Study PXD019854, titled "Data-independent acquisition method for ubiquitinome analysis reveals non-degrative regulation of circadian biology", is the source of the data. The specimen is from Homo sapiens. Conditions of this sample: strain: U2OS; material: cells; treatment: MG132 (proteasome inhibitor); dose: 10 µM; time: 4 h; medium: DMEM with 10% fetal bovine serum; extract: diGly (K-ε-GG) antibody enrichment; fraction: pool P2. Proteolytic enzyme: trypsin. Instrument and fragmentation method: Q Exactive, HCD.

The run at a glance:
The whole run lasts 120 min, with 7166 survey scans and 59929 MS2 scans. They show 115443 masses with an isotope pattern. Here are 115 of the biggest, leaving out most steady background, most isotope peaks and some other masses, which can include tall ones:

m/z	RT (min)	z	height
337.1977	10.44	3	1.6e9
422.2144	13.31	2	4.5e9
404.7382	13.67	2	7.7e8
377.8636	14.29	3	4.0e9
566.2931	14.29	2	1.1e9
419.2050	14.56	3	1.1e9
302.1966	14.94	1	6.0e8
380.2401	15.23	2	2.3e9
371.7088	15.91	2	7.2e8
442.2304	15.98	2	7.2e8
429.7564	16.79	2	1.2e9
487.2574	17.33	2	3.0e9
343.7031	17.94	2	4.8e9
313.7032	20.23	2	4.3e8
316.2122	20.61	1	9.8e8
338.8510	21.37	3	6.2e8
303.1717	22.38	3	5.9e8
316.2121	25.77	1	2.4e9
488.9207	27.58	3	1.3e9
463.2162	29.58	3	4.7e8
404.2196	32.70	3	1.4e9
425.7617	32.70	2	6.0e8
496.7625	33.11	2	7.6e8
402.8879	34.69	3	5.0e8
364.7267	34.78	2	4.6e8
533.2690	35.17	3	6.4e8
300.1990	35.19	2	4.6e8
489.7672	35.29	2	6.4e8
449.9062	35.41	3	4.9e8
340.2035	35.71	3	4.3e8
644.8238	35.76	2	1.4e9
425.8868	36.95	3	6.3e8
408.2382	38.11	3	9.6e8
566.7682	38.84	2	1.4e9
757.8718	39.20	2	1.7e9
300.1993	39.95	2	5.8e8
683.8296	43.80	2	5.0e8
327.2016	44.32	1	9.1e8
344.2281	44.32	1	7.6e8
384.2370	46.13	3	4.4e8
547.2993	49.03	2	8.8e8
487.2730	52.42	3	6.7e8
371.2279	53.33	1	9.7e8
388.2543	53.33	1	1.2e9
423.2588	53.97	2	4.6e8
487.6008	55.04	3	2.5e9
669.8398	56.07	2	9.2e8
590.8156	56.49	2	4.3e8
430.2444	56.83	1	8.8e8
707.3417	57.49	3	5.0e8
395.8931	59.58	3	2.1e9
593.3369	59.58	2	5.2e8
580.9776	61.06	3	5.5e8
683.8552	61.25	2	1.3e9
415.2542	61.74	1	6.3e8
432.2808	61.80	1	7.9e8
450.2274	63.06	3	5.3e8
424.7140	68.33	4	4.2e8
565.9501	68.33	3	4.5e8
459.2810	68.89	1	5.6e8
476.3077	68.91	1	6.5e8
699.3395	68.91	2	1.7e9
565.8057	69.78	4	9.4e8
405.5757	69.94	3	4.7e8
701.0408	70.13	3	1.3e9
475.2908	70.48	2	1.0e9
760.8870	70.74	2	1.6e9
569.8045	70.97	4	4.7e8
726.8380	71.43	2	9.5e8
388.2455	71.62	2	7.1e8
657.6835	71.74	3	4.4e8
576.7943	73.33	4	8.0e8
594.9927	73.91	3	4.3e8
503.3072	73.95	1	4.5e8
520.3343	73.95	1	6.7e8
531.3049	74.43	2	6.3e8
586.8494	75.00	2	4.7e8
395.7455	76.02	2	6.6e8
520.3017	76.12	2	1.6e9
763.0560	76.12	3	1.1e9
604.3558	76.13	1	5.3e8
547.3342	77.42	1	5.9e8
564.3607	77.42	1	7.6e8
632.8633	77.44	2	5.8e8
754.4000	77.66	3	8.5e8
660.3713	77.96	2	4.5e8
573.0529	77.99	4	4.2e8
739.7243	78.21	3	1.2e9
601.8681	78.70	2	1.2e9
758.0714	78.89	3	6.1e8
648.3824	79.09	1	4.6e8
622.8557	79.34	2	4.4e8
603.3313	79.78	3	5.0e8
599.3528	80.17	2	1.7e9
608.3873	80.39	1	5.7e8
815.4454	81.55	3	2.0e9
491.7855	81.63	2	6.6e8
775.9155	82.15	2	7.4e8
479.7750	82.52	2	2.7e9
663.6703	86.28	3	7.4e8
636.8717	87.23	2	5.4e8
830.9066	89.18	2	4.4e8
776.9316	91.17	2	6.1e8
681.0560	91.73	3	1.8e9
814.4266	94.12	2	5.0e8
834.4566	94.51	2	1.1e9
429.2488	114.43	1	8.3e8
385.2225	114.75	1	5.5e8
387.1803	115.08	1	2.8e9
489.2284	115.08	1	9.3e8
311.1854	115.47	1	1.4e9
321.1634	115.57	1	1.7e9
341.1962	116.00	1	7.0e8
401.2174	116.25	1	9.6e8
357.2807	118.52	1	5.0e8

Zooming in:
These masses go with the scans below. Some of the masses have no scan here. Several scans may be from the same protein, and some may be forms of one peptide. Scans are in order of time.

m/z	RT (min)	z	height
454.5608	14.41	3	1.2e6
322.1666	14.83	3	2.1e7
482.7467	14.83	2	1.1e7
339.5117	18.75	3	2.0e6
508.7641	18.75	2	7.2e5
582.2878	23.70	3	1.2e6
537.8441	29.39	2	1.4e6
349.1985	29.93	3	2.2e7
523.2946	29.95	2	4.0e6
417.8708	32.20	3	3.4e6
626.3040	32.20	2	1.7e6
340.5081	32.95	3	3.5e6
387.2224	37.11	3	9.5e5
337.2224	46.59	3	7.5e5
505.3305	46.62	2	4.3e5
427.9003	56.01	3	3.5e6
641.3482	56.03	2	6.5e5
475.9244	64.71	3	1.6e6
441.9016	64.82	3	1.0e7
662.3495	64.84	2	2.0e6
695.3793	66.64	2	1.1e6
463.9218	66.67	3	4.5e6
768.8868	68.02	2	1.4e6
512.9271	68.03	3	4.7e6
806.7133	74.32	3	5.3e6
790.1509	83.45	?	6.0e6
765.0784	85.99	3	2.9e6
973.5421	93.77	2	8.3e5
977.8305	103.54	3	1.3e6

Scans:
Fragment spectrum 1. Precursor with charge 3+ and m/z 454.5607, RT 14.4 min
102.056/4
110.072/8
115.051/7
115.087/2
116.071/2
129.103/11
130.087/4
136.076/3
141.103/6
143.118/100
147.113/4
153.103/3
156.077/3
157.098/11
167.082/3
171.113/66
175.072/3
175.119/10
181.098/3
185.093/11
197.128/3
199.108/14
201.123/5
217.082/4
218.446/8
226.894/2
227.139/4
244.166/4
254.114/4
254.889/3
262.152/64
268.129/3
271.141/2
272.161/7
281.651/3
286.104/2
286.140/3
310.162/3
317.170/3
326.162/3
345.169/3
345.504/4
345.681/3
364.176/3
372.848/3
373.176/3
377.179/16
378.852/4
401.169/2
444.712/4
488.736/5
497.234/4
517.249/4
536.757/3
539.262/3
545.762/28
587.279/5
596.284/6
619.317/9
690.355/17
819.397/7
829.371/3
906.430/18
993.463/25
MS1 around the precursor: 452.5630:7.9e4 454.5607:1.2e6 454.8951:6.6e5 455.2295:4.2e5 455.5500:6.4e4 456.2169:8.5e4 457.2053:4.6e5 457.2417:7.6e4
Peaks accounted for:
E immonium	102.056
a(2)	143.118
b(2)-H2O	153.103
internal-PS-CO	157.098
internal-PS-H2O	167.082
b(2)	171.113
internal-SS	175.072
y(1)	175.119
internal-TP-H2O	181.098
internal-PS	185.093
internal-TP	199.108
internal-VT	201.123
internal-SE	217.082
a(3)	244.166
y(2)	262.152
internal-TPS-H2O	268.129
b(3)	272.161
internal-TPS	286.140
y(4)++	310.162
y(5)++	345.681
y(9)+++	364.176
y(3)	377.179
internal-PSSE	401.169
y(7)-H2O++	444.712
y(8)++	497.234
y(9)-H2O++	536.757
y(9)++	545.762
y(10)-H2O++	587.279
y(10)++	596.284
y(4)	619.317
y(5)	690.355
y(6)	819.397
y(7)	906.430
y(8)	993.463
Best hit: AVTPSSEAK[GG]DSR (prob. 99%)
Protein: Ataxin-2 (ATXN2, Q99700)

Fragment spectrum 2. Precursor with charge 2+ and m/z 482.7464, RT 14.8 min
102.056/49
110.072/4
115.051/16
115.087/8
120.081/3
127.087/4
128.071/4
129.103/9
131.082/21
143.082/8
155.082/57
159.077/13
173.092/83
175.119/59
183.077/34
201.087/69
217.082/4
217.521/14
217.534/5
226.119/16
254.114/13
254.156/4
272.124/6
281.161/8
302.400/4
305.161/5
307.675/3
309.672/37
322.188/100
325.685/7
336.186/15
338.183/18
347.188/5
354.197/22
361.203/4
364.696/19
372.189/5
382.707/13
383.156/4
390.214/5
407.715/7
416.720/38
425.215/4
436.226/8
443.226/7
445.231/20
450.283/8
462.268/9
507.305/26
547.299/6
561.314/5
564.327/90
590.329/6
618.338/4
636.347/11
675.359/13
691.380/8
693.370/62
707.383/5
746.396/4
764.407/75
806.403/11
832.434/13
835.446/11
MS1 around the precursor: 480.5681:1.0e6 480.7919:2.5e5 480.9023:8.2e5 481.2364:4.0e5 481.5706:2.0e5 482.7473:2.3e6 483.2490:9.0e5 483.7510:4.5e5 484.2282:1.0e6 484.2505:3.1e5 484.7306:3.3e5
Peaks accounted for:
a(1)	102.056
internal-AA-CO	115.087
F immonium	120.081
internal-AA	143.082
a(2)	173.092
y(1)	175.119
b(2)-H2O	183.077
b(2)	201.087
b(3)-H2O	254.114
b(3)	272.124
y(2)-NH3	305.161
y(2)	322.188
y(4)-H2O++	338.183
y(4)++	347.188
internal-EK[GG]	372.189
y(5)++	382.707
b(4)-H2O	383.156
internal-K[GG]F	390.214
internal-AEK[GG]-H2O	425.215
internal-AEK[GG]	443.226
y(3)-NH3	547.299
y(3)	564.327
y(4)-H2O	675.359
y(4)	693.370
y(5)-H2O	746.396
y(5)	764.407
y(6)	835.446
Best hit: EAAEK[GG]FR (prob. 99%)
Protein: Glucose-induced degradation protein 8 homolog (GID8, Q9NWU2)

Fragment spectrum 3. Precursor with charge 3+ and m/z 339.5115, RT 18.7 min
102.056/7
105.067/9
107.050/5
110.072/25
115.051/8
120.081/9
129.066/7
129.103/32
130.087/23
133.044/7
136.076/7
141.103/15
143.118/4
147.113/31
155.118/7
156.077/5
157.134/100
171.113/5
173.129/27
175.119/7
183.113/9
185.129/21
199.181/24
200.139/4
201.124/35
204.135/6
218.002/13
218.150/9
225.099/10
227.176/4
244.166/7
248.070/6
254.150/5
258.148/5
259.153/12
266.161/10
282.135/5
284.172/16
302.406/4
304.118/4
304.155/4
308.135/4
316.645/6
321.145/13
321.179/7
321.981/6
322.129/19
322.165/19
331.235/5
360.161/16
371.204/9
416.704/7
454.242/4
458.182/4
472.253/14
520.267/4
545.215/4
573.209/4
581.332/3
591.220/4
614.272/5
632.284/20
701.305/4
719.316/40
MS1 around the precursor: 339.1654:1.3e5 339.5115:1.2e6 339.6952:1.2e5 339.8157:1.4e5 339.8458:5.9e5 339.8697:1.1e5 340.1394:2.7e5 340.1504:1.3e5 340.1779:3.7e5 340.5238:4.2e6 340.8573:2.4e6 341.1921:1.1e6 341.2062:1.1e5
Peaks accounted for:
H immonium	110.072
y(1)-H2O	129.103
y(1)-NH3	130.087
C(cam) immonium	133.044
y(1)	147.113
a(2)	157.134
internal-LS-CO	173.129
internal-LS-H2O	183.113
b(2)	185.129
internal-LL-CO	199.181
internal-LS	201.124
internal-SH	225.099
internal-LL	227.176
internal-SC[Carbamidomethyl]	248.070
y(2)-H2O	266.161
y(2)	284.172
y(5)-NH3++	308.135
y(5)++	316.645
y(6)++	360.161
y(3)	371.204
y(7)++	416.704
y(4)-H2O	454.242
y(4)	472.253
y(5)-H2O	614.272
y(5)	632.284
y(6)-H2O	701.305
y(6)	719.316
Best hit: ALLSC[Carbamidomethyl]TSHK (prob. 99%)
Protein: Aldo-keto reductase family 1 member B1 (AKR1B1, P15121)

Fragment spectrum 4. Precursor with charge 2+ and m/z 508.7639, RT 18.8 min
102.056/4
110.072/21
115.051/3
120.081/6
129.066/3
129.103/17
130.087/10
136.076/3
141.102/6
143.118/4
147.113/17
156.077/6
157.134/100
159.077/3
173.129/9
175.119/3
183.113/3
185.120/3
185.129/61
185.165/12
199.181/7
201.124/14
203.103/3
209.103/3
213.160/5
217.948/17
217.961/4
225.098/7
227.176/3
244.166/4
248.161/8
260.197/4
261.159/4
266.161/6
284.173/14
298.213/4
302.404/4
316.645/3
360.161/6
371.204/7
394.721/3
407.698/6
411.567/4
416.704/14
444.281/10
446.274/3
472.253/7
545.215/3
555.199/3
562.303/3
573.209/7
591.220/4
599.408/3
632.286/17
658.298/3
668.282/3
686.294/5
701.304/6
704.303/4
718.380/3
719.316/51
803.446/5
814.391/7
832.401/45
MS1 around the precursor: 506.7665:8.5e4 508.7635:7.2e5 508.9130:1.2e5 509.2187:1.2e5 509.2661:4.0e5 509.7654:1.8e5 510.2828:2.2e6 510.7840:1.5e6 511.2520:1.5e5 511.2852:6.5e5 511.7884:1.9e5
The same neutral mass as scan 3, at another charge and at about the same time. Shared peaks include scan 3's y(2), y(3), y(4), y(5), y(5)++, y(6), y(6)++ and y(7)++.
Peaks accounted for:
H immonium	110.072
y(1)-H2O	129.103
y(1)-NH3	130.087
y(1)	147.113
a(2)	157.134
internal-LS-CO	173.129
internal-LS-H2O	183.113
b(2)	185.129
internal-LL-CO	199.181
internal-LS	201.124
internal-SH	225.098
internal-LL	227.176
y(2)-H2O	266.161
y(2)	284.173
b(3)	298.213
y(5)++	316.645
y(6)++	360.161
y(3)	371.204
y(7)-H2O++	407.698
y(7)++	416.704
y(4)	472.253
y(5)	632.286
y(6)-H2O	701.304
y(6)	719.316
y(7)-H2O	814.391
y(7)	832.401
Best hit: ALLSC[Carbamidomethyl]TSHK (prob. 99%)
Protein: Aldo-keto reductase family 1 member B1 (AKR1B1, P15121)

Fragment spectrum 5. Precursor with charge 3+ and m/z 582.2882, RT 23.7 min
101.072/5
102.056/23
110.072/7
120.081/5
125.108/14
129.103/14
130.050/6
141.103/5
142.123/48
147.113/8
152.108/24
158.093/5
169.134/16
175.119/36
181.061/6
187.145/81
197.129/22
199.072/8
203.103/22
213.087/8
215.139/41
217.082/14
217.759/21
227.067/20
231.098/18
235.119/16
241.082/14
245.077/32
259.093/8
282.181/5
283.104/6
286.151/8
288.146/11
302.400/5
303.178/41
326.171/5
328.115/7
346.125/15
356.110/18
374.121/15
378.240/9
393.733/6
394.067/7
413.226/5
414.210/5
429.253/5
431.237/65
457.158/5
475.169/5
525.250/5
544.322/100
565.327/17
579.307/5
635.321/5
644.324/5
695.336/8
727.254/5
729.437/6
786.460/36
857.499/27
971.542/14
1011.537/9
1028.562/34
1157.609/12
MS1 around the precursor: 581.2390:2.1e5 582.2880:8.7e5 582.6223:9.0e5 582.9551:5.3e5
Peaks accounted for:
Q immonium	101.072
E immonium	102.056
y(1)-NH3	158.093
y(1)	175.119
a(2)	187.145
b(2)-H2O	197.129
internal-TE-CO	203.103
internal-TE-H2O	213.087
b(2)	215.139
internal-ED-CO	217.082
internal-ED-H2O	227.067
internal-TE	231.098
internal-EE-H2O	241.082
internal-ED	245.077
internal-EE	259.093
y(2)-NH3	286.151
y(2)	303.178
b(3)-H2O	326.171
internal-TED-H2O	328.115
internal-TED	346.125
internal-EDE-H2O	356.110
internal-EDE	374.121
y(5)++	393.733
y(3)-H2O	413.226
y(3)-NH3	414.210
y(6)++	429.253
y(3)	431.237
internal-TEDE	475.169
y(4)	544.322
y(9)++	579.307
y(10)-NH3++	635.321
y(5)	786.460
y(6)	857.499
y(7)	971.542
y(8)-NH3	1011.537
y(8)	1028.562
y(9)	1157.609
Best hit: LTEDEEGNAK[GG]LQQR (prob. 99%)
Protein: Pyruvate dehydrogenase protein X component, mitochondrial (PDHX, O00330)

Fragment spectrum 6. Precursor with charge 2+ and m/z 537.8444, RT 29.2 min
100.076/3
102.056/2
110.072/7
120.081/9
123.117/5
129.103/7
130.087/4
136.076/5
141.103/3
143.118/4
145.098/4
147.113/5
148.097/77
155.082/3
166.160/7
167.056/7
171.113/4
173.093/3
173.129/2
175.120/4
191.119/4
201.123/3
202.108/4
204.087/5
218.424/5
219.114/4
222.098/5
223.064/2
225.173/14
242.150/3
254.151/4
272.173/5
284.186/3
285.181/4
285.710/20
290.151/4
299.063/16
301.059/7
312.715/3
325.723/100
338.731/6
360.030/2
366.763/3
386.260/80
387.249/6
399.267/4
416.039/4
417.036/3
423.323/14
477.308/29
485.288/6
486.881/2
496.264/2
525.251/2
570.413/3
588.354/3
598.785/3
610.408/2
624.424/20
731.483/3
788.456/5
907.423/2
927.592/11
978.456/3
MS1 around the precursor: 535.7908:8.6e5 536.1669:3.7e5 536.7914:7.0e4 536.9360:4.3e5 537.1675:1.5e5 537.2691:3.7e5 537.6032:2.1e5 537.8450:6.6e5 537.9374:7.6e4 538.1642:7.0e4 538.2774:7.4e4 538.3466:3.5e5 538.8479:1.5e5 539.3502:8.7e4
Peaks accounted for: no assignments
Best hit: not identified

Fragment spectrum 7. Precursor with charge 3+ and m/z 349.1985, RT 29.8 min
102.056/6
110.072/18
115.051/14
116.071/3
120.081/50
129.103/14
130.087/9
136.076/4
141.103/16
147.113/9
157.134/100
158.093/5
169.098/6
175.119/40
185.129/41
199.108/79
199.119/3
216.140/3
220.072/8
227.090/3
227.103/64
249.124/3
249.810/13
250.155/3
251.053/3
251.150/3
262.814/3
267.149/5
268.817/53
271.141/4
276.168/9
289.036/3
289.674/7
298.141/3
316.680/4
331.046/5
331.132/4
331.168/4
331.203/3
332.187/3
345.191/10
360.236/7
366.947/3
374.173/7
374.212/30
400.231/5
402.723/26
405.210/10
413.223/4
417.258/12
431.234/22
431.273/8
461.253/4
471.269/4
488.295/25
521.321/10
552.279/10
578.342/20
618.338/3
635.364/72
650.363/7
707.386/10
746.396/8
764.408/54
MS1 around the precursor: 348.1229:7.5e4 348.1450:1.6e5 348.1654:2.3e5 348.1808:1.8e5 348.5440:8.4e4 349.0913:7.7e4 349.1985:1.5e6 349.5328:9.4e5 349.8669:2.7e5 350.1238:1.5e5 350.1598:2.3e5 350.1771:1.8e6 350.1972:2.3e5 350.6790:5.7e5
Peaks accounted for:
E immonium	102.056
F immonium	120.081
internal-AP-CO	141.103
a(2)	157.134
y(1)-NH3	158.093
internal-AP	169.098
y(1)	175.119
b(2)	185.129
internal-PE-CO	199.108
internal-PE	227.103
internal-APE	298.141
internal-PEF	374.173
y(2)-NH3	400.231
y(2)	417.258
y(6)++	431.234
internal-FAK[GG]	461.253
y(3)-NH3	471.269
y(3)	488.295
y(4)-NH3	618.338
y(4)	635.364
y(5)-H2O	746.396
y(5)	764.408
Best hit: LAPEFAK[GG]R (prob. 99%)
Protein: Peroxiredoxin-6 (PRDX6, P30041)

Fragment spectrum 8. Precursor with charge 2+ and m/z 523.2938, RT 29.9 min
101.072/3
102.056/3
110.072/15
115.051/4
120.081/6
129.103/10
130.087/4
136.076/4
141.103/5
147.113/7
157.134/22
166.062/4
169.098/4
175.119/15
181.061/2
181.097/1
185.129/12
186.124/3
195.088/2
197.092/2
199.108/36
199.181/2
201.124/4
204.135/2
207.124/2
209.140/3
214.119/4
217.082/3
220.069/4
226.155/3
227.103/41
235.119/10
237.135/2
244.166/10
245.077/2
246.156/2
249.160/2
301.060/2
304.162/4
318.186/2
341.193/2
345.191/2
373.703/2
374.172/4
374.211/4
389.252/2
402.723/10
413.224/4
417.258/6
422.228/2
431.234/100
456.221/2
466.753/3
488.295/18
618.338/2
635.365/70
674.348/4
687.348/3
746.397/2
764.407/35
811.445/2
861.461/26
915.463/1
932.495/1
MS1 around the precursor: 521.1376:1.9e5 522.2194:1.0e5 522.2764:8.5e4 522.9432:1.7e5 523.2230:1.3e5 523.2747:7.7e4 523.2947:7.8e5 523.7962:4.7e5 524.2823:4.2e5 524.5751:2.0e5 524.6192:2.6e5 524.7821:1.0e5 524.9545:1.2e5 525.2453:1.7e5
Same neutral mass as scan 7, in a different charge state and at about the same time. Recurring here: that scan's b(2), y(1), y(2), y(3), y(4), y(5) and y(6)++.
Peaks accounted for:
E immonium	102.056
F immonium	120.081
internal-AP-CO	141.103
a(2)	157.134
internal-AP	169.098
y(1)	175.119
b(2)	185.129
internal-PE-CO	199.108
internal-PE	227.103
y(4)++	318.186
y(5)-H2O++	373.703
internal-PEF	374.172
y(2)	417.258
y(6)-H2O++	422.228
y(6)++	431.234
y(7)++	466.753
y(3)	488.295
y(4)-NH3	618.338
y(4)	635.365
internal-PEFAK[GG]	687.348
y(5)-H2O	746.397
y(5)	764.407
y(6)	861.461
y(7)-NH3	915.463
y(7)	932.495
Best hit: LAPEFAK[GG]R (prob. 99%)
Protein: Peroxiredoxin-6 (PRDX6, P30041)

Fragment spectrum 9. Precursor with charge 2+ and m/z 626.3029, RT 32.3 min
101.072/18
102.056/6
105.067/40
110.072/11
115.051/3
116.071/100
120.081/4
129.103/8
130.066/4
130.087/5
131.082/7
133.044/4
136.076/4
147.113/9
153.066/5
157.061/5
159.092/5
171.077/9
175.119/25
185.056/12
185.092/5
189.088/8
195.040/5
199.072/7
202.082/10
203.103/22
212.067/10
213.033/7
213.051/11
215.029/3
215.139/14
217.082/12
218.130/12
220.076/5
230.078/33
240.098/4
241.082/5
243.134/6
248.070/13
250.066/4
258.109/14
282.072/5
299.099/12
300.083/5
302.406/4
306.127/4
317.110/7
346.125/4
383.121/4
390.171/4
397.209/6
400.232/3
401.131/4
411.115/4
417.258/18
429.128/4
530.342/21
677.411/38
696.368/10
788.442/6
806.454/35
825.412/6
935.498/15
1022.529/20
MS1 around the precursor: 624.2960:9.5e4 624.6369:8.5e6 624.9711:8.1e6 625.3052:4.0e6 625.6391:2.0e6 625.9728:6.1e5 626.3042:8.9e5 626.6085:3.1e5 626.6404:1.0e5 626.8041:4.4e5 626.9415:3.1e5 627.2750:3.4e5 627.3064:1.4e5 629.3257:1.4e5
Peaks accounted for:
E immonium	102.056
F immonium	120.081
y(1)	175.119
a(2)	202.082
b(2)-H2O	212.067
b(2)-NH3	213.051
b(2)	230.078
b(3)-H2O	299.099
b(3)-NH3	300.083
b(3)	317.110
internal-SEE	346.125
y(2)-NH3	400.232
y(2)	417.258
b(4)-NH3	429.128
y(3)	530.342
y(4)	677.411
y(5)-H2O	788.442
y(5)	806.454
y(6)	935.498
y(7)	1022.529
Best hit: DNSEEFLK[GG]R (prob. 99%)
Protein: Ataxin-2 (ATXN2, Q99700)

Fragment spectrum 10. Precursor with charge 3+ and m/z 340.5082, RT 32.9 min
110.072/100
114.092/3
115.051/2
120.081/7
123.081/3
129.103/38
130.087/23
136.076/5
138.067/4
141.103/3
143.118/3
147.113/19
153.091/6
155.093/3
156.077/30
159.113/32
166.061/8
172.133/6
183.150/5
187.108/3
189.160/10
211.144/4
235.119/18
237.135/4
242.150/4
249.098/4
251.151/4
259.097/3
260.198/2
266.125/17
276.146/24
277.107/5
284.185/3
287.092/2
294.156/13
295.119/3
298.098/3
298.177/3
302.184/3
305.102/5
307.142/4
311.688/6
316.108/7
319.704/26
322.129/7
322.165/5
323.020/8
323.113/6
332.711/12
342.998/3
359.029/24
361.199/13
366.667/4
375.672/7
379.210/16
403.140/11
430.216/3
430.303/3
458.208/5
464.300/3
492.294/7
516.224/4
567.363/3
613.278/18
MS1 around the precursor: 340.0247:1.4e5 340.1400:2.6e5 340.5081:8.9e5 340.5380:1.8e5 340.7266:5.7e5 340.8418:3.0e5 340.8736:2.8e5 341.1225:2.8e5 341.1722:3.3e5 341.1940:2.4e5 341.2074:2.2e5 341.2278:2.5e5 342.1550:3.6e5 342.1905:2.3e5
Peaks accounted for: no assignments
Best hit: not identified

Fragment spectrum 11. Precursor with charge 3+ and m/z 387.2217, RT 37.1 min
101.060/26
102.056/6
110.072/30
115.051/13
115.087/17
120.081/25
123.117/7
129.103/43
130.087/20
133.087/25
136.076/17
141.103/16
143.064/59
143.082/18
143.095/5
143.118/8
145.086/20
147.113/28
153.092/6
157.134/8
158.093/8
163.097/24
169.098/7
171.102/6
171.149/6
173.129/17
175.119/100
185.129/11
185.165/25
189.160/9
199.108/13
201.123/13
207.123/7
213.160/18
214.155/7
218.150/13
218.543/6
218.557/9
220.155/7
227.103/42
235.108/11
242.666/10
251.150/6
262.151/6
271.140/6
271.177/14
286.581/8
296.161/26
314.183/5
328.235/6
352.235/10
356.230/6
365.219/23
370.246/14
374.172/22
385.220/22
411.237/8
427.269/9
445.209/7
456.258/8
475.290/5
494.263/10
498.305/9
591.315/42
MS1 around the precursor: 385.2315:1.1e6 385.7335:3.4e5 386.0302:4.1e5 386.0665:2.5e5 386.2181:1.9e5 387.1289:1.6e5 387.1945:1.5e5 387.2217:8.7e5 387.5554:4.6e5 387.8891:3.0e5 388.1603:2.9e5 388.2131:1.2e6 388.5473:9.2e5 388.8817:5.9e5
Peaks accounted for:
E immonium	102.056
a(2)	115.087
F immonium	120.081
y(1)-H2O	129.103
y(1)-NH3	130.087
b(2)	143.082
y(1)	147.113
y(2)-NH3	201.123
y(2)	218.150
y(5)++	296.161
y(3)	365.219
internal-PEF	374.172
b(3)	385.220
internal-AK[GG]L	427.269
internal-APEF	445.209
y(4)	494.263
b(4)	498.305
y(5)	591.315
Best hit: AAK[GG]LAPEFAK (prob. 99%)
Protein: Peroxiredoxin-6 (PRDX6, P30041)

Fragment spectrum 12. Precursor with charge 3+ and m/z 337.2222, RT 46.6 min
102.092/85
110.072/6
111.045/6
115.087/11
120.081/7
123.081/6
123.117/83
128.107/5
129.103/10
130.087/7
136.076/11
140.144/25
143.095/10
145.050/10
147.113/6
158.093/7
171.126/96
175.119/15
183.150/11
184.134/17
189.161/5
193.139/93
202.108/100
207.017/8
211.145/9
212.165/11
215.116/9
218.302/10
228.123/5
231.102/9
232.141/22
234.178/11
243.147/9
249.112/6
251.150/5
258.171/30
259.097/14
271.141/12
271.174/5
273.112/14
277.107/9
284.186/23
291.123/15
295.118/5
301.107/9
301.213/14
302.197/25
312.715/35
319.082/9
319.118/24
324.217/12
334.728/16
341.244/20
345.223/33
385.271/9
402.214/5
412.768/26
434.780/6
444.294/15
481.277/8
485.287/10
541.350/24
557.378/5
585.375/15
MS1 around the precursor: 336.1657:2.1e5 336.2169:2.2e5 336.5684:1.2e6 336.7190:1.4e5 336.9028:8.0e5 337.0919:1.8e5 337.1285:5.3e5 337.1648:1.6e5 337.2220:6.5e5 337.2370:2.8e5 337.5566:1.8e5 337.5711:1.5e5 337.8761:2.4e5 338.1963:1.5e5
Peaks accounted for:
y(1)-NH3	158.093
y(1)	175.119
y(2)-NH3	215.116
y(2)	232.141
b(5)-H2O++	324.217
y(3)	345.223
y(4)	444.294
y(5)	557.378
Best hit: LK[GG]PLVIGR (prob. 90%)
Protein: Tigger transposable element-derived protein 5 (TIGD5, Q53EQ6)

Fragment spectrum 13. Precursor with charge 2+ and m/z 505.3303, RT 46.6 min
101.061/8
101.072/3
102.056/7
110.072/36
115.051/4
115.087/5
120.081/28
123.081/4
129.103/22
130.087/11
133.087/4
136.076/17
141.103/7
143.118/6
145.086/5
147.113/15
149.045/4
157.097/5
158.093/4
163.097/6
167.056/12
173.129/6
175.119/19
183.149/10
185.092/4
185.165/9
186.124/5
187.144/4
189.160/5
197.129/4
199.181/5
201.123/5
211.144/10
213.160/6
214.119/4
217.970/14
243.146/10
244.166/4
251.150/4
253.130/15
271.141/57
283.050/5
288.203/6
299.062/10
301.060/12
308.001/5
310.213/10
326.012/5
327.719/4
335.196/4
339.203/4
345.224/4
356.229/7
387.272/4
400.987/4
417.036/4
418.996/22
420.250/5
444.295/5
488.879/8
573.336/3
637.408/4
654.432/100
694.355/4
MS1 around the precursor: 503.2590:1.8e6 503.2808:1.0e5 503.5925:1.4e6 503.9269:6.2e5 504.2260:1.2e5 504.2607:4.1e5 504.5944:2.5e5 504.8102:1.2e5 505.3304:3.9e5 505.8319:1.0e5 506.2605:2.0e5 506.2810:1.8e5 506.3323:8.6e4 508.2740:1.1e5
The same neutral mass as scan 12, in a different charge state and at about the same time. Shared peaks include that scan's y(1), y(3) and y(4).
Peaks accounted for:
y(1)-NH3	158.093
y(1)	175.119
internal-PLV	310.213
y(6)++	327.719
b(2)-NH3	339.203
y(3)	345.224
b(2)	356.229
y(4)	444.295
y(6)-NH3	637.408
y(6)	654.432
Best hit: LK[GG]PLVIGR (prob. 90%)
Protein: Tigger transposable element-derived protein 5 (TIGD5, Q53EQ6)

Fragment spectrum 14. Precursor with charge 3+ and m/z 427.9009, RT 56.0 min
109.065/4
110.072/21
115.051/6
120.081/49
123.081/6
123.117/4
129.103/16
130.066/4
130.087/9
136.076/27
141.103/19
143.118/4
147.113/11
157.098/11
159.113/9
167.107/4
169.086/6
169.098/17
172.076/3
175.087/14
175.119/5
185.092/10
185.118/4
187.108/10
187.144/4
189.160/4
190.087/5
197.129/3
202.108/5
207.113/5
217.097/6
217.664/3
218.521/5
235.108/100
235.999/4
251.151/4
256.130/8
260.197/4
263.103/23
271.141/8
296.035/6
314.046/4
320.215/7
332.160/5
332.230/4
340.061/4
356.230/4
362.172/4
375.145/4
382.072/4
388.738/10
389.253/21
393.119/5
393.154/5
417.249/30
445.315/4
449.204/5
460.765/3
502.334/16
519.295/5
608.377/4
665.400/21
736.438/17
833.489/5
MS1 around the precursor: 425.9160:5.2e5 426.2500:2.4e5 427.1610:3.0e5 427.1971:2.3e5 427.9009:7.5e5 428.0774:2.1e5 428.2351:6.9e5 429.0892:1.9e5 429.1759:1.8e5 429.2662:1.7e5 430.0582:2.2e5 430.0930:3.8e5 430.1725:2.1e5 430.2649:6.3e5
Peaks accounted for:
F immonium	120.081
y(1)-H2O	129.103
y(1)-NH3	130.087
Y immonium	136.076
internal-PA-CO	141.103
y(1)	147.113
internal-SP-CO	157.098
internal-VS-CO	159.113
internal-PA	169.098
internal-SP	185.092
internal-VS	187.108
a(2)	235.108
internal-SPA	256.130
b(2)	263.103
internal-PAY	332.160
internal-LK[GG]	356.230
b(3)	362.172
y(2)	389.253
y(6)++	417.249
b(4)	449.204
y(7)++	460.765
y(3)	502.334
internal-YLK[GG]	519.295
y(4)	665.400
y(5)	736.438
y(6)	833.489
Best hit: DFVSPAYLK[GG]K (prob. 99%)
Protein: Glycerophosphodiester phosphodiesterase 1 (GDE1, Q9NZC3)

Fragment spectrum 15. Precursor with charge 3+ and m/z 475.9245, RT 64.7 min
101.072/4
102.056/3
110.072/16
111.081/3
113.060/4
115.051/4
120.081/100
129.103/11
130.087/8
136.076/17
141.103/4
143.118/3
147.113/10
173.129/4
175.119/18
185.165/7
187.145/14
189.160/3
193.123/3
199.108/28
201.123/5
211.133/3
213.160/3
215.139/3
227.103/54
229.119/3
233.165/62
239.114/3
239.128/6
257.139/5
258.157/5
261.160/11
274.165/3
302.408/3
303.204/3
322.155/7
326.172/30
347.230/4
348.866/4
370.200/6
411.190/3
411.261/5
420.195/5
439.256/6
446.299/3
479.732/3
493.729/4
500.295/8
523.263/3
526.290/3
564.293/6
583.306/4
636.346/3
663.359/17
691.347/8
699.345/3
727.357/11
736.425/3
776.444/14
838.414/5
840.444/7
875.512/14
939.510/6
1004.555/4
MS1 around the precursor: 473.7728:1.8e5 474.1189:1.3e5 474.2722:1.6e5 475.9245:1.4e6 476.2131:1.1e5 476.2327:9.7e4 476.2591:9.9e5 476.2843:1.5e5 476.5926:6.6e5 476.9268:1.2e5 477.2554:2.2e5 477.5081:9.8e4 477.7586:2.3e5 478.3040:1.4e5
Peaks accounted for:
E immonium	102.056
F immonium	120.081
Y immonium	136.076
y(1)	175.119
a(2)	233.165
y(2)-CH4SO	258.157
b(2)	261.160
y(2)	322.155
internal-PEV	326.172
internal-LPEV	439.256
y(3)-CH4SO	500.295
y(3)	564.293
y(8)++	583.306
y(4)-CH4SO	663.359
y(4)	727.357
y(5)-CH4SO	776.444
y(5)	840.444
y(6)-CH4SO	875.512
y(6)	939.510
y(7)-CH4SO	1004.555
Best hit: FLPEVIYK[GG]M[Oxidation]R (prob. 90%)
Protein: Glycerophosphodiester phosphodiesterase 1 (GDE1, Q9NZC3)

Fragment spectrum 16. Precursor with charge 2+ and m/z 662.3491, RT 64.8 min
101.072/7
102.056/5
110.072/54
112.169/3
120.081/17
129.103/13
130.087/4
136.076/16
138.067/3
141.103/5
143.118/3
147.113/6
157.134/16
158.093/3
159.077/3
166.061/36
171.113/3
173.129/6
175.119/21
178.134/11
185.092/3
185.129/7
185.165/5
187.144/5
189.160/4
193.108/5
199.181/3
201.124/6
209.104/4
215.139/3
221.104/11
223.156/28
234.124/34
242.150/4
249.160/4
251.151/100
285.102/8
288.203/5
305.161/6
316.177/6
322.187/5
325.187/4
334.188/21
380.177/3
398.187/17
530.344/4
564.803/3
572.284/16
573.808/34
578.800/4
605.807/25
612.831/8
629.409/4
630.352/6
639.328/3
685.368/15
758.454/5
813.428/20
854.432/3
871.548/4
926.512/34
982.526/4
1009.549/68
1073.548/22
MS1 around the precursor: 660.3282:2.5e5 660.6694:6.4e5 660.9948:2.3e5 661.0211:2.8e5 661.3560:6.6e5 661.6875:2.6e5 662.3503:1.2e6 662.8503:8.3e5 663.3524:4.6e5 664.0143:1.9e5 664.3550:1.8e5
Peaks accounted for:
Q immonium	101.072
H immonium	110.072
F immonium	120.081
Y immonium	136.076
y(1)-NH3	158.093
internal-IS-CO	173.129
y(1)	175.119
internal-IS	201.124
a(2)	223.156
internal-LQ	242.150
b(2)	251.151
internal-HM[Oxidation]	285.102
y(2)-NH3	305.161
y(2)	322.187
b(3)-CH4SO	334.188
b(3)-H2O	380.177
b(3)	398.187
y(4)	572.284
y(9)-CH4SO++	573.808
y(9)++	605.807
p-CH4SO++	630.352
b(5)	639.328
y(5)	685.368
y(6)	813.428
y(7)	926.512
y(8)-CH4SO	1009.549
y(8)	1073.548
Best hit: LHM[Oxidation]LQISYFR (prob. 99%)
Protein: Endothelial protein C receptor (PROCR, Q9UNN8)

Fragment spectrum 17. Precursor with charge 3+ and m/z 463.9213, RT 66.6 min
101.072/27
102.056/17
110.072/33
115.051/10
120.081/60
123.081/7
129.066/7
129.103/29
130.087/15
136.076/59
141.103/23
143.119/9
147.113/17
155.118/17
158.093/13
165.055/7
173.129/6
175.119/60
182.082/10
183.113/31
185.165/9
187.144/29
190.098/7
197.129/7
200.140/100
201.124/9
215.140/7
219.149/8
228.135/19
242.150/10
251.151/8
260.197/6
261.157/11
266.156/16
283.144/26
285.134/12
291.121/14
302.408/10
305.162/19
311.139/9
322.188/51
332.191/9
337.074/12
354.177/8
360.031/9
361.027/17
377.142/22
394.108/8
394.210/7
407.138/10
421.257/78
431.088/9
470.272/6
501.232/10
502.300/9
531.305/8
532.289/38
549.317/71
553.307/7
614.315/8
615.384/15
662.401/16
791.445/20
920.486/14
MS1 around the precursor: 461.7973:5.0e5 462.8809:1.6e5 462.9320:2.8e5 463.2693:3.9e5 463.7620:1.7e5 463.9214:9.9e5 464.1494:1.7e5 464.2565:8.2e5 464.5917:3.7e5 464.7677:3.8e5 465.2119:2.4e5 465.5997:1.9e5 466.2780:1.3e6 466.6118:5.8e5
Peaks accounted for:
Q immonium	101.072
E immonium	102.056
F immonium	120.081
y(1)-NH3	158.093
y(1)	175.119
a(2)	200.140
b(2)	228.135
internal-LQ	242.150
y(2)-NH3	305.162
y(2)	322.188
y(3)	421.257
b(3)	470.272
internal-K[GG]EE	501.232
y(4)-H2O	531.305
y(4)-NH3	532.289
y(4)	549.317
internal-LK[GG]EE	614.315
y(5)	662.401
y(6)	791.445
y(7)	920.486
Best hit: NLK[GG]EELQVFR (prob. 99%)
Protein: pre-mRNA 3' end processing protein WDR33 (WDR33, Q9C0J8)

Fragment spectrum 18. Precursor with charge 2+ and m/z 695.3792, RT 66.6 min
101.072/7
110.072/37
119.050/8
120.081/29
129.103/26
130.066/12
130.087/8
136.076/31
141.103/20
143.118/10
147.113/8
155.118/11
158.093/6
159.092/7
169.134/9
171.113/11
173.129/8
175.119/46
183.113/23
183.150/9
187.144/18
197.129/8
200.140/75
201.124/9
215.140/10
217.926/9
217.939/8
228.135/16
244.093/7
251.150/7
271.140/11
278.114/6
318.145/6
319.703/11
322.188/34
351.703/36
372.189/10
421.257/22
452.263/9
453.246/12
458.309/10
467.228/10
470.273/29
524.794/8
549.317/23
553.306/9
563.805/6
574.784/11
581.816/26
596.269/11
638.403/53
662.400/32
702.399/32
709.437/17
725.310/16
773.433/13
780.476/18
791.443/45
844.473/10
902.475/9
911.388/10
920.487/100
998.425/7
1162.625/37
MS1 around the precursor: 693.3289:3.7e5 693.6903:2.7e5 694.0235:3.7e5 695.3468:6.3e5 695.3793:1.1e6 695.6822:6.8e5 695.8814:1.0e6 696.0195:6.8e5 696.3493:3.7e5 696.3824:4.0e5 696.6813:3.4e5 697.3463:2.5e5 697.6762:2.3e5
The same neutral mass as scan 17, in a different charge state and at about the same time. The peaks in common include that scan's b(3), y(1), y(2), y(3), y(4), y(5), y(6) and y(7).
Peaks accounted for:
Q immonium	101.072
F immonium	120.081
y(1)-NH3	158.093
y(1)	175.119
a(2)	200.140
b(2)	228.135
y(2)	322.188
internal-K[GG]E	372.189
y(3)	421.257
b(3)-H2O	452.263
b(3)-NH3	453.246
b(3)	470.273
y(4)	549.317
y(8)++	581.816
y(5)	662.400
y(6)-H2O	773.433
y(6)	791.443
y(7)-H2O	902.475
y(7)	920.487
y(8)	1162.625
Best hit: NLK[GG]EELQVFR (prob. 99%)
Protein: pre-mRNA 3' end processing protein WDR33 (WDR33, Q9C0J8)

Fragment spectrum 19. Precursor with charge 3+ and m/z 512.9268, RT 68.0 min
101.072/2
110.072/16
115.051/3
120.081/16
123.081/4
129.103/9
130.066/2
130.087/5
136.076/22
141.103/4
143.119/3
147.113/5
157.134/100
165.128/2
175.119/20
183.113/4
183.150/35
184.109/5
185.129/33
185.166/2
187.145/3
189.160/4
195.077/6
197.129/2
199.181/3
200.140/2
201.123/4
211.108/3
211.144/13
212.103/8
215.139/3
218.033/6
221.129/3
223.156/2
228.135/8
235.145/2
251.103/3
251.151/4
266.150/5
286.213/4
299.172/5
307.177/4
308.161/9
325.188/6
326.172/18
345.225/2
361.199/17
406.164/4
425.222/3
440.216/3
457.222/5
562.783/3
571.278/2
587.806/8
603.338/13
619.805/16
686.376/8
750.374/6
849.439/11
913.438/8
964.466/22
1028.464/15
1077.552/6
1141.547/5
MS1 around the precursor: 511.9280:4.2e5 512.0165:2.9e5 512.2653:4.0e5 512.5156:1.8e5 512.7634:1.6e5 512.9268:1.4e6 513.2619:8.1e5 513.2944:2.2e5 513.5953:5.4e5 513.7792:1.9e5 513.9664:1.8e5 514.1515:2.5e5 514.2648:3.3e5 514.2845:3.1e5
Peaks accounted for:
Y immonium	136.076
a(2)	157.134
y(1)	175.119
internal-PL-CO	183.150
internal-NP-CO	184.109
b(2)	185.129
internal-LN-CO	200.140
internal-PL	211.144
internal-NP	212.103
internal-LN	228.135
b(3)	299.172
internal-LNP	325.188
internal-PLD	326.172
y(2)	361.199
y(5)-CH4SO++	425.222
internal-NPLD	440.216
y(5)++	457.222
y(7)++	571.278
y(8)-CH4SO++	587.806
y(3)	603.338
y(8)++	619.805
y(4)-CH4SO	686.376
y(4)	750.374
y(5)-CH4SO	849.439
y(5)	913.438
y(6)-CH4SO	964.466
y(6)	1028.464
y(7)-CH4SO	1077.552
y(7)	1141.547
Best hit: ALNPLDYM[Oxidation]K[GG]WR (prob. 99%)
Protein: Mitochondrial sodium/calcium exchanger protein (SLC8B1, Q6J4K2)

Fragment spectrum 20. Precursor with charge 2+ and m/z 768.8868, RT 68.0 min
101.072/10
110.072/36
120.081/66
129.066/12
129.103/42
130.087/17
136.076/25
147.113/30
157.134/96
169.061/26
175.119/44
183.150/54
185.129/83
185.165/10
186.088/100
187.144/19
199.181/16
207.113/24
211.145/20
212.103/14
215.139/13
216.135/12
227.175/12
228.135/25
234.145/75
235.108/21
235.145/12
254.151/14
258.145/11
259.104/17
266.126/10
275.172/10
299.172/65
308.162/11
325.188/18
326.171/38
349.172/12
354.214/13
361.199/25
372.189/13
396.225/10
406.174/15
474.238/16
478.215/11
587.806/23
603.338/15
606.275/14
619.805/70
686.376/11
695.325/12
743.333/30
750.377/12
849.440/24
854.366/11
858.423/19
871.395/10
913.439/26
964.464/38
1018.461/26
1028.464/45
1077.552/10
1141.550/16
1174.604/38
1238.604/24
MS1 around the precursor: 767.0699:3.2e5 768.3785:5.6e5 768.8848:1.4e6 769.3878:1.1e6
The same neutral mass as scan 19, at another charge and at about the same time. Shared peaks include that scan's y(1), y(2), y(3), y(4), y(5), y(6), y(7) and y(8)++.
Peaks accounted for:
Y immonium	136.076
a(2)	157.134
y(1)	175.119
b(2)	185.129
b(3)	299.172
internal-LNP	325.188
internal-PLD	326.171
y(2)	361.199
b(4)	396.225
y(8)-CH4SO++	587.806
y(3)	603.338
y(8)++	619.805
y(4)-CH4SO	686.376
y(4)	750.377
y(5)-CH4SO	849.440
y(5)	913.439
y(6)-CH4SO	964.464
y(6)	1028.464
y(7)-CH4SO	1077.552
y(7)	1141.550
y(8)-CH4SO	1174.604
y(8)	1238.604
Best hit: ALNPLDYM[Oxidation]K[GG]WR (prob. 99%)
Protein: Mitochondrial sodium/calcium exchanger protein (SLC8B1, Q6J4K2)

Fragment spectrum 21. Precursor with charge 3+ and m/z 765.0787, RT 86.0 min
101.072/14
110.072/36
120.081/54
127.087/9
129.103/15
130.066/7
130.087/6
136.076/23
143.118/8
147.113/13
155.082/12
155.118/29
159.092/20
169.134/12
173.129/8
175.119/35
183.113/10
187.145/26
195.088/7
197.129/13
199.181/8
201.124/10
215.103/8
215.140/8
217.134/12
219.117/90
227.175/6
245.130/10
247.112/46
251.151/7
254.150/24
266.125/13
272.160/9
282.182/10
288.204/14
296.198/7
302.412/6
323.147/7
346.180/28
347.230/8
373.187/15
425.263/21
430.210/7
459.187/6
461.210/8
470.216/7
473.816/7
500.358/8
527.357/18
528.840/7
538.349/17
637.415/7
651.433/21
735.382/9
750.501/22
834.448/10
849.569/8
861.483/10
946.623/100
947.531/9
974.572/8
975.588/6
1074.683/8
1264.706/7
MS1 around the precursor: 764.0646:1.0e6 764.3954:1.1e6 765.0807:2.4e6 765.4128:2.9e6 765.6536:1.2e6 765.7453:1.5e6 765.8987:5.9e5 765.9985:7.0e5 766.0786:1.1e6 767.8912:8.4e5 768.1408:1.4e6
Peaks accounted for:
Q immonium	101.072
H immonium	110.072
F immonium	120.081
internal-GP-CO	127.087
internal-GP	155.082
internal-PV-CO	169.134
y(1)	175.119
b(2)-CH4SO	183.113
internal-PV	197.129
internal-LL-CO	199.181
internal-VD	215.103
internal-PF-CO	217.134
a(2)	219.117
internal-LL	227.175
internal-PF	245.130
b(2)	247.112
internal-LH	251.151
b(3)-CH4SO	282.182
y(2)	288.204
internal-PVV	296.198
b(3)	346.180
internal-PFQ	373.187
y(3)	425.263
internal-GPFQ	430.210
b(4)	461.210
y(8)++	473.816
y(4)	538.349
y(5)	651.433
y(6)	750.501
y(7)	849.569
y(8)	946.623
y(9)	1074.683
Best hit: M[Oxidation]VVDAANSNGPFQPVVLLHIR (prob. 99%)
Protein: Serine/threonine-protein phosphatase 2A 56 kDa regulatory subunit gamma isoform (PPP2R5C, Q13362)

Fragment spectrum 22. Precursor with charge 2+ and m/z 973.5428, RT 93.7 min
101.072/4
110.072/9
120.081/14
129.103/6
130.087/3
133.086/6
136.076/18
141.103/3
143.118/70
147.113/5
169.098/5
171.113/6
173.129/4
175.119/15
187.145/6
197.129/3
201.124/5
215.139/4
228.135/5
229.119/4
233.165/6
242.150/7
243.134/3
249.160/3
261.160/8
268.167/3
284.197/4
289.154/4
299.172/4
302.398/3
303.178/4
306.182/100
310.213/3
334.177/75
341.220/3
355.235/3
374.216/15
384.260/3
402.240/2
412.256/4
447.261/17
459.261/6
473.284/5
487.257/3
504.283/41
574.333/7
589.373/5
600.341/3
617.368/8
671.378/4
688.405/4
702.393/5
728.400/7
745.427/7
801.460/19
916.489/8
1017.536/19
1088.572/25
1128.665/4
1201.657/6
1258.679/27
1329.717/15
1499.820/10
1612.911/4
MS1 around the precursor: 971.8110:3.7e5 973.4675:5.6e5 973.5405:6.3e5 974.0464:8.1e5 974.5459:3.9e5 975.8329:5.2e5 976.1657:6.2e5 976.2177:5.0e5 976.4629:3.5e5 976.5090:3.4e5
Peaks accounted for:
a(1)	101.072
F immonium	120.081
y(1)-H2O	129.103
y(1)-NH3	130.087
y(1)	147.113
internal-IGG	228.135
b(2)	242.150
internal-AIGG	299.172
internal-IAIG	355.235
y(4)	447.261
y(5)-NH3	487.257
y(5)	504.283
y(6)-NH3	600.341
y(6)	617.368
y(7)-NH3	671.378
y(7)	688.405
b(9)	1017.536
b(11)	1258.679
b(12)	1329.717
b(14)	1499.820
Best hit: QLTIFNTQAQIAIGGKDK (prob. 40%); anything else (prob. 60%)
Protein: Neurexin-3 (NRXN3, Q9Y4C0), if the peptide is right

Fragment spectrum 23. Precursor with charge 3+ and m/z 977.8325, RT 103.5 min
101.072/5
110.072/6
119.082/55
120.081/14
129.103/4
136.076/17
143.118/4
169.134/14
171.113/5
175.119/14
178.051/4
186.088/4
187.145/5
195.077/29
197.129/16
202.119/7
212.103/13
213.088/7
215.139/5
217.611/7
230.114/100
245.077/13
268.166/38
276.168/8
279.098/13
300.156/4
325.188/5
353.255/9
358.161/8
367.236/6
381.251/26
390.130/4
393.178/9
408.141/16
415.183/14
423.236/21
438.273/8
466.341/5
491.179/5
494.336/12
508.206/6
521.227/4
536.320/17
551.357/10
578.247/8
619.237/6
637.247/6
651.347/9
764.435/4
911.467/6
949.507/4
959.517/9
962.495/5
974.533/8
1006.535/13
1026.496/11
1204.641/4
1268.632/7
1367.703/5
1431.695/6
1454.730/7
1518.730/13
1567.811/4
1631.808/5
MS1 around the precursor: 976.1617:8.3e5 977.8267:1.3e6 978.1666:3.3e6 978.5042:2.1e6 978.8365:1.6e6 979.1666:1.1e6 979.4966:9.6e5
Peaks accounted for:
Q immonium	101.072
F immonium	120.081
Y immonium	136.076
internal-IG-CO	143.118
internal-PV-CO	169.134
internal-IG	171.113
y(1)	175.119
internal-PV	197.129
a(2)	202.119
b(2)-H2O	212.103
b(2)-NH3	213.088
b(2)	230.114
internal-DE	245.077
internal-GIP	268.166
y(2)	276.168
internal-YD	279.098
internal-EIG	300.156
internal-DEI	358.161
internal-GIPV	367.236
internal-IGIP	381.251
internal-YDE-H2O	390.130
b(3)	393.178
internal-YDE	408.141
internal-DEIG	415.183
y(3)	423.236
b(4)-NH3	491.179
internal-PVALL	494.336
b(4)	508.206
internal-YDEI	521.227
y(4)	536.320
b(5)-H2O	619.237
b(5)	637.247
y(5)	651.347
y(6)	764.435
y(7)	911.467
y(8)-CH4SO	962.495
y(16)-CH4SO++	974.533
y(16)++	1006.535
y(8)	1026.496
y(9)-CH4SO	1204.641
y(9)	1268.632
y(10)-CH4SO	1367.703
y(10)	1431.695
y(11)-CH4SO	1454.730
y(11)	1518.730
y(12)-CH4SO	1567.811
y(12)	1631.808
Best hit: TQYDEIGIPVALLSYK[GG]DM[Oxidation]LDIFTR (prob. 99%)
Protein: Signal peptide peptidase-like 2B (SPPL2B, Q8TCT7)

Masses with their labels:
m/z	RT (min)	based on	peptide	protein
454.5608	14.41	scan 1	AVTPSSEAK[GG]DSR	ATXN2
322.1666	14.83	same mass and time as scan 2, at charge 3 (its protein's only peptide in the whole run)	EAAEK[GG]FR	GID8 (rests on one peptide)
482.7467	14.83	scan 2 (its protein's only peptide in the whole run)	EAAEK[GG]FR	GID8 (rests on one peptide)
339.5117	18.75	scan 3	ALLSC[Carbamidomethyl]TSHK	AKR1B1
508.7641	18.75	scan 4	ALLSC[Carbamidomethyl]TSHK	AKR1B1
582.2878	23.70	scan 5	LTEDEEGNAK[GG]LQQR	PDHX
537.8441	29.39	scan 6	not assigned	-
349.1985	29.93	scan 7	LAPEFAK[GG]R	PRDX6
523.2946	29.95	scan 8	LAPEFAK[GG]R	PRDX6
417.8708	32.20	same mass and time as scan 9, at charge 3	DNSEEFLK[GG]R	ATXN2
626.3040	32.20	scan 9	DNSEEFLK[GG]R	ATXN2
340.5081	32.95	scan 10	not assigned	-
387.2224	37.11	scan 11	AAK[GG]LAPEFAK	PRDX6
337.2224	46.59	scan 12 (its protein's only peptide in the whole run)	LK[GG]PLVIGR	TIGD5 (rests on one peptide)
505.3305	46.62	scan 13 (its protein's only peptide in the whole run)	LK[GG]PLVIGR	TIGD5 (rests on one peptide)
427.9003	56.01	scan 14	DFVSPAYLK[GG]K	GDE1
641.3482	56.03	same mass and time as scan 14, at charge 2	DFVSPAYLK[GG]K	GDE1
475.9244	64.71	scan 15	FLPEVIYK[GG]M[Oxidation]R	GDE1
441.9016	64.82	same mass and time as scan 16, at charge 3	LHM[Oxidation]LQISYFR	PROCR
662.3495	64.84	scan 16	LHM[Oxidation]LQISYFR	PROCR
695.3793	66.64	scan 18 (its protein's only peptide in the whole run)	NLK[GG]EELQVFR	WDR33 (rests on one peptide)
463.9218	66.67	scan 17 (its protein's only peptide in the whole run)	NLK[GG]EELQVFR	WDR33 (rests on one peptide)
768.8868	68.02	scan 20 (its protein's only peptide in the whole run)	ALNPLDYM[Oxidation]K[GG]WR	SLC8B1 (rests on one peptide)
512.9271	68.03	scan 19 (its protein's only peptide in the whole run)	ALNPLDYM[Oxidation]K[GG]WR	SLC8B1 (rests on one peptide)
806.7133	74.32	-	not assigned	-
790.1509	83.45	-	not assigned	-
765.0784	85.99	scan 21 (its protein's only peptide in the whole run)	M[Oxidation]VVDAANSNGPFQPVVLLHIR	PPP2R5C (rests on one peptide)
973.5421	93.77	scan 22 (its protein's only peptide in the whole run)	QLTIFNTQAQIAIGGKDK (only a guess)	NRXN3, if the peptide is right (rests on one peptide)
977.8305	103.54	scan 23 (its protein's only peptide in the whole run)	TQYDEIGIPVALLSYK[GG]DM[Oxidation]LDIFTR	SPPL2B (rests on one peptide)

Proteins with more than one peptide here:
- Scans 1 and 9: 2 peptides of Ataxin-2 (ATXN2, Q99700). These scans cover residues 429-437 and 739-750 of its 1313 residues.
- Scans 7, 8 and 11: 2 peptides of Peroxiredoxin-6 (PRDX6, P30041). These scans cover residues 54-64 of its 224 residues.
- Scans 14 and 15: 2 peptides of Glycerophosphodiester phosphodiesterase 1 (GDE1, Q9NZC3). These scans cover residues 205-214 and 279-288 of its 331 residues.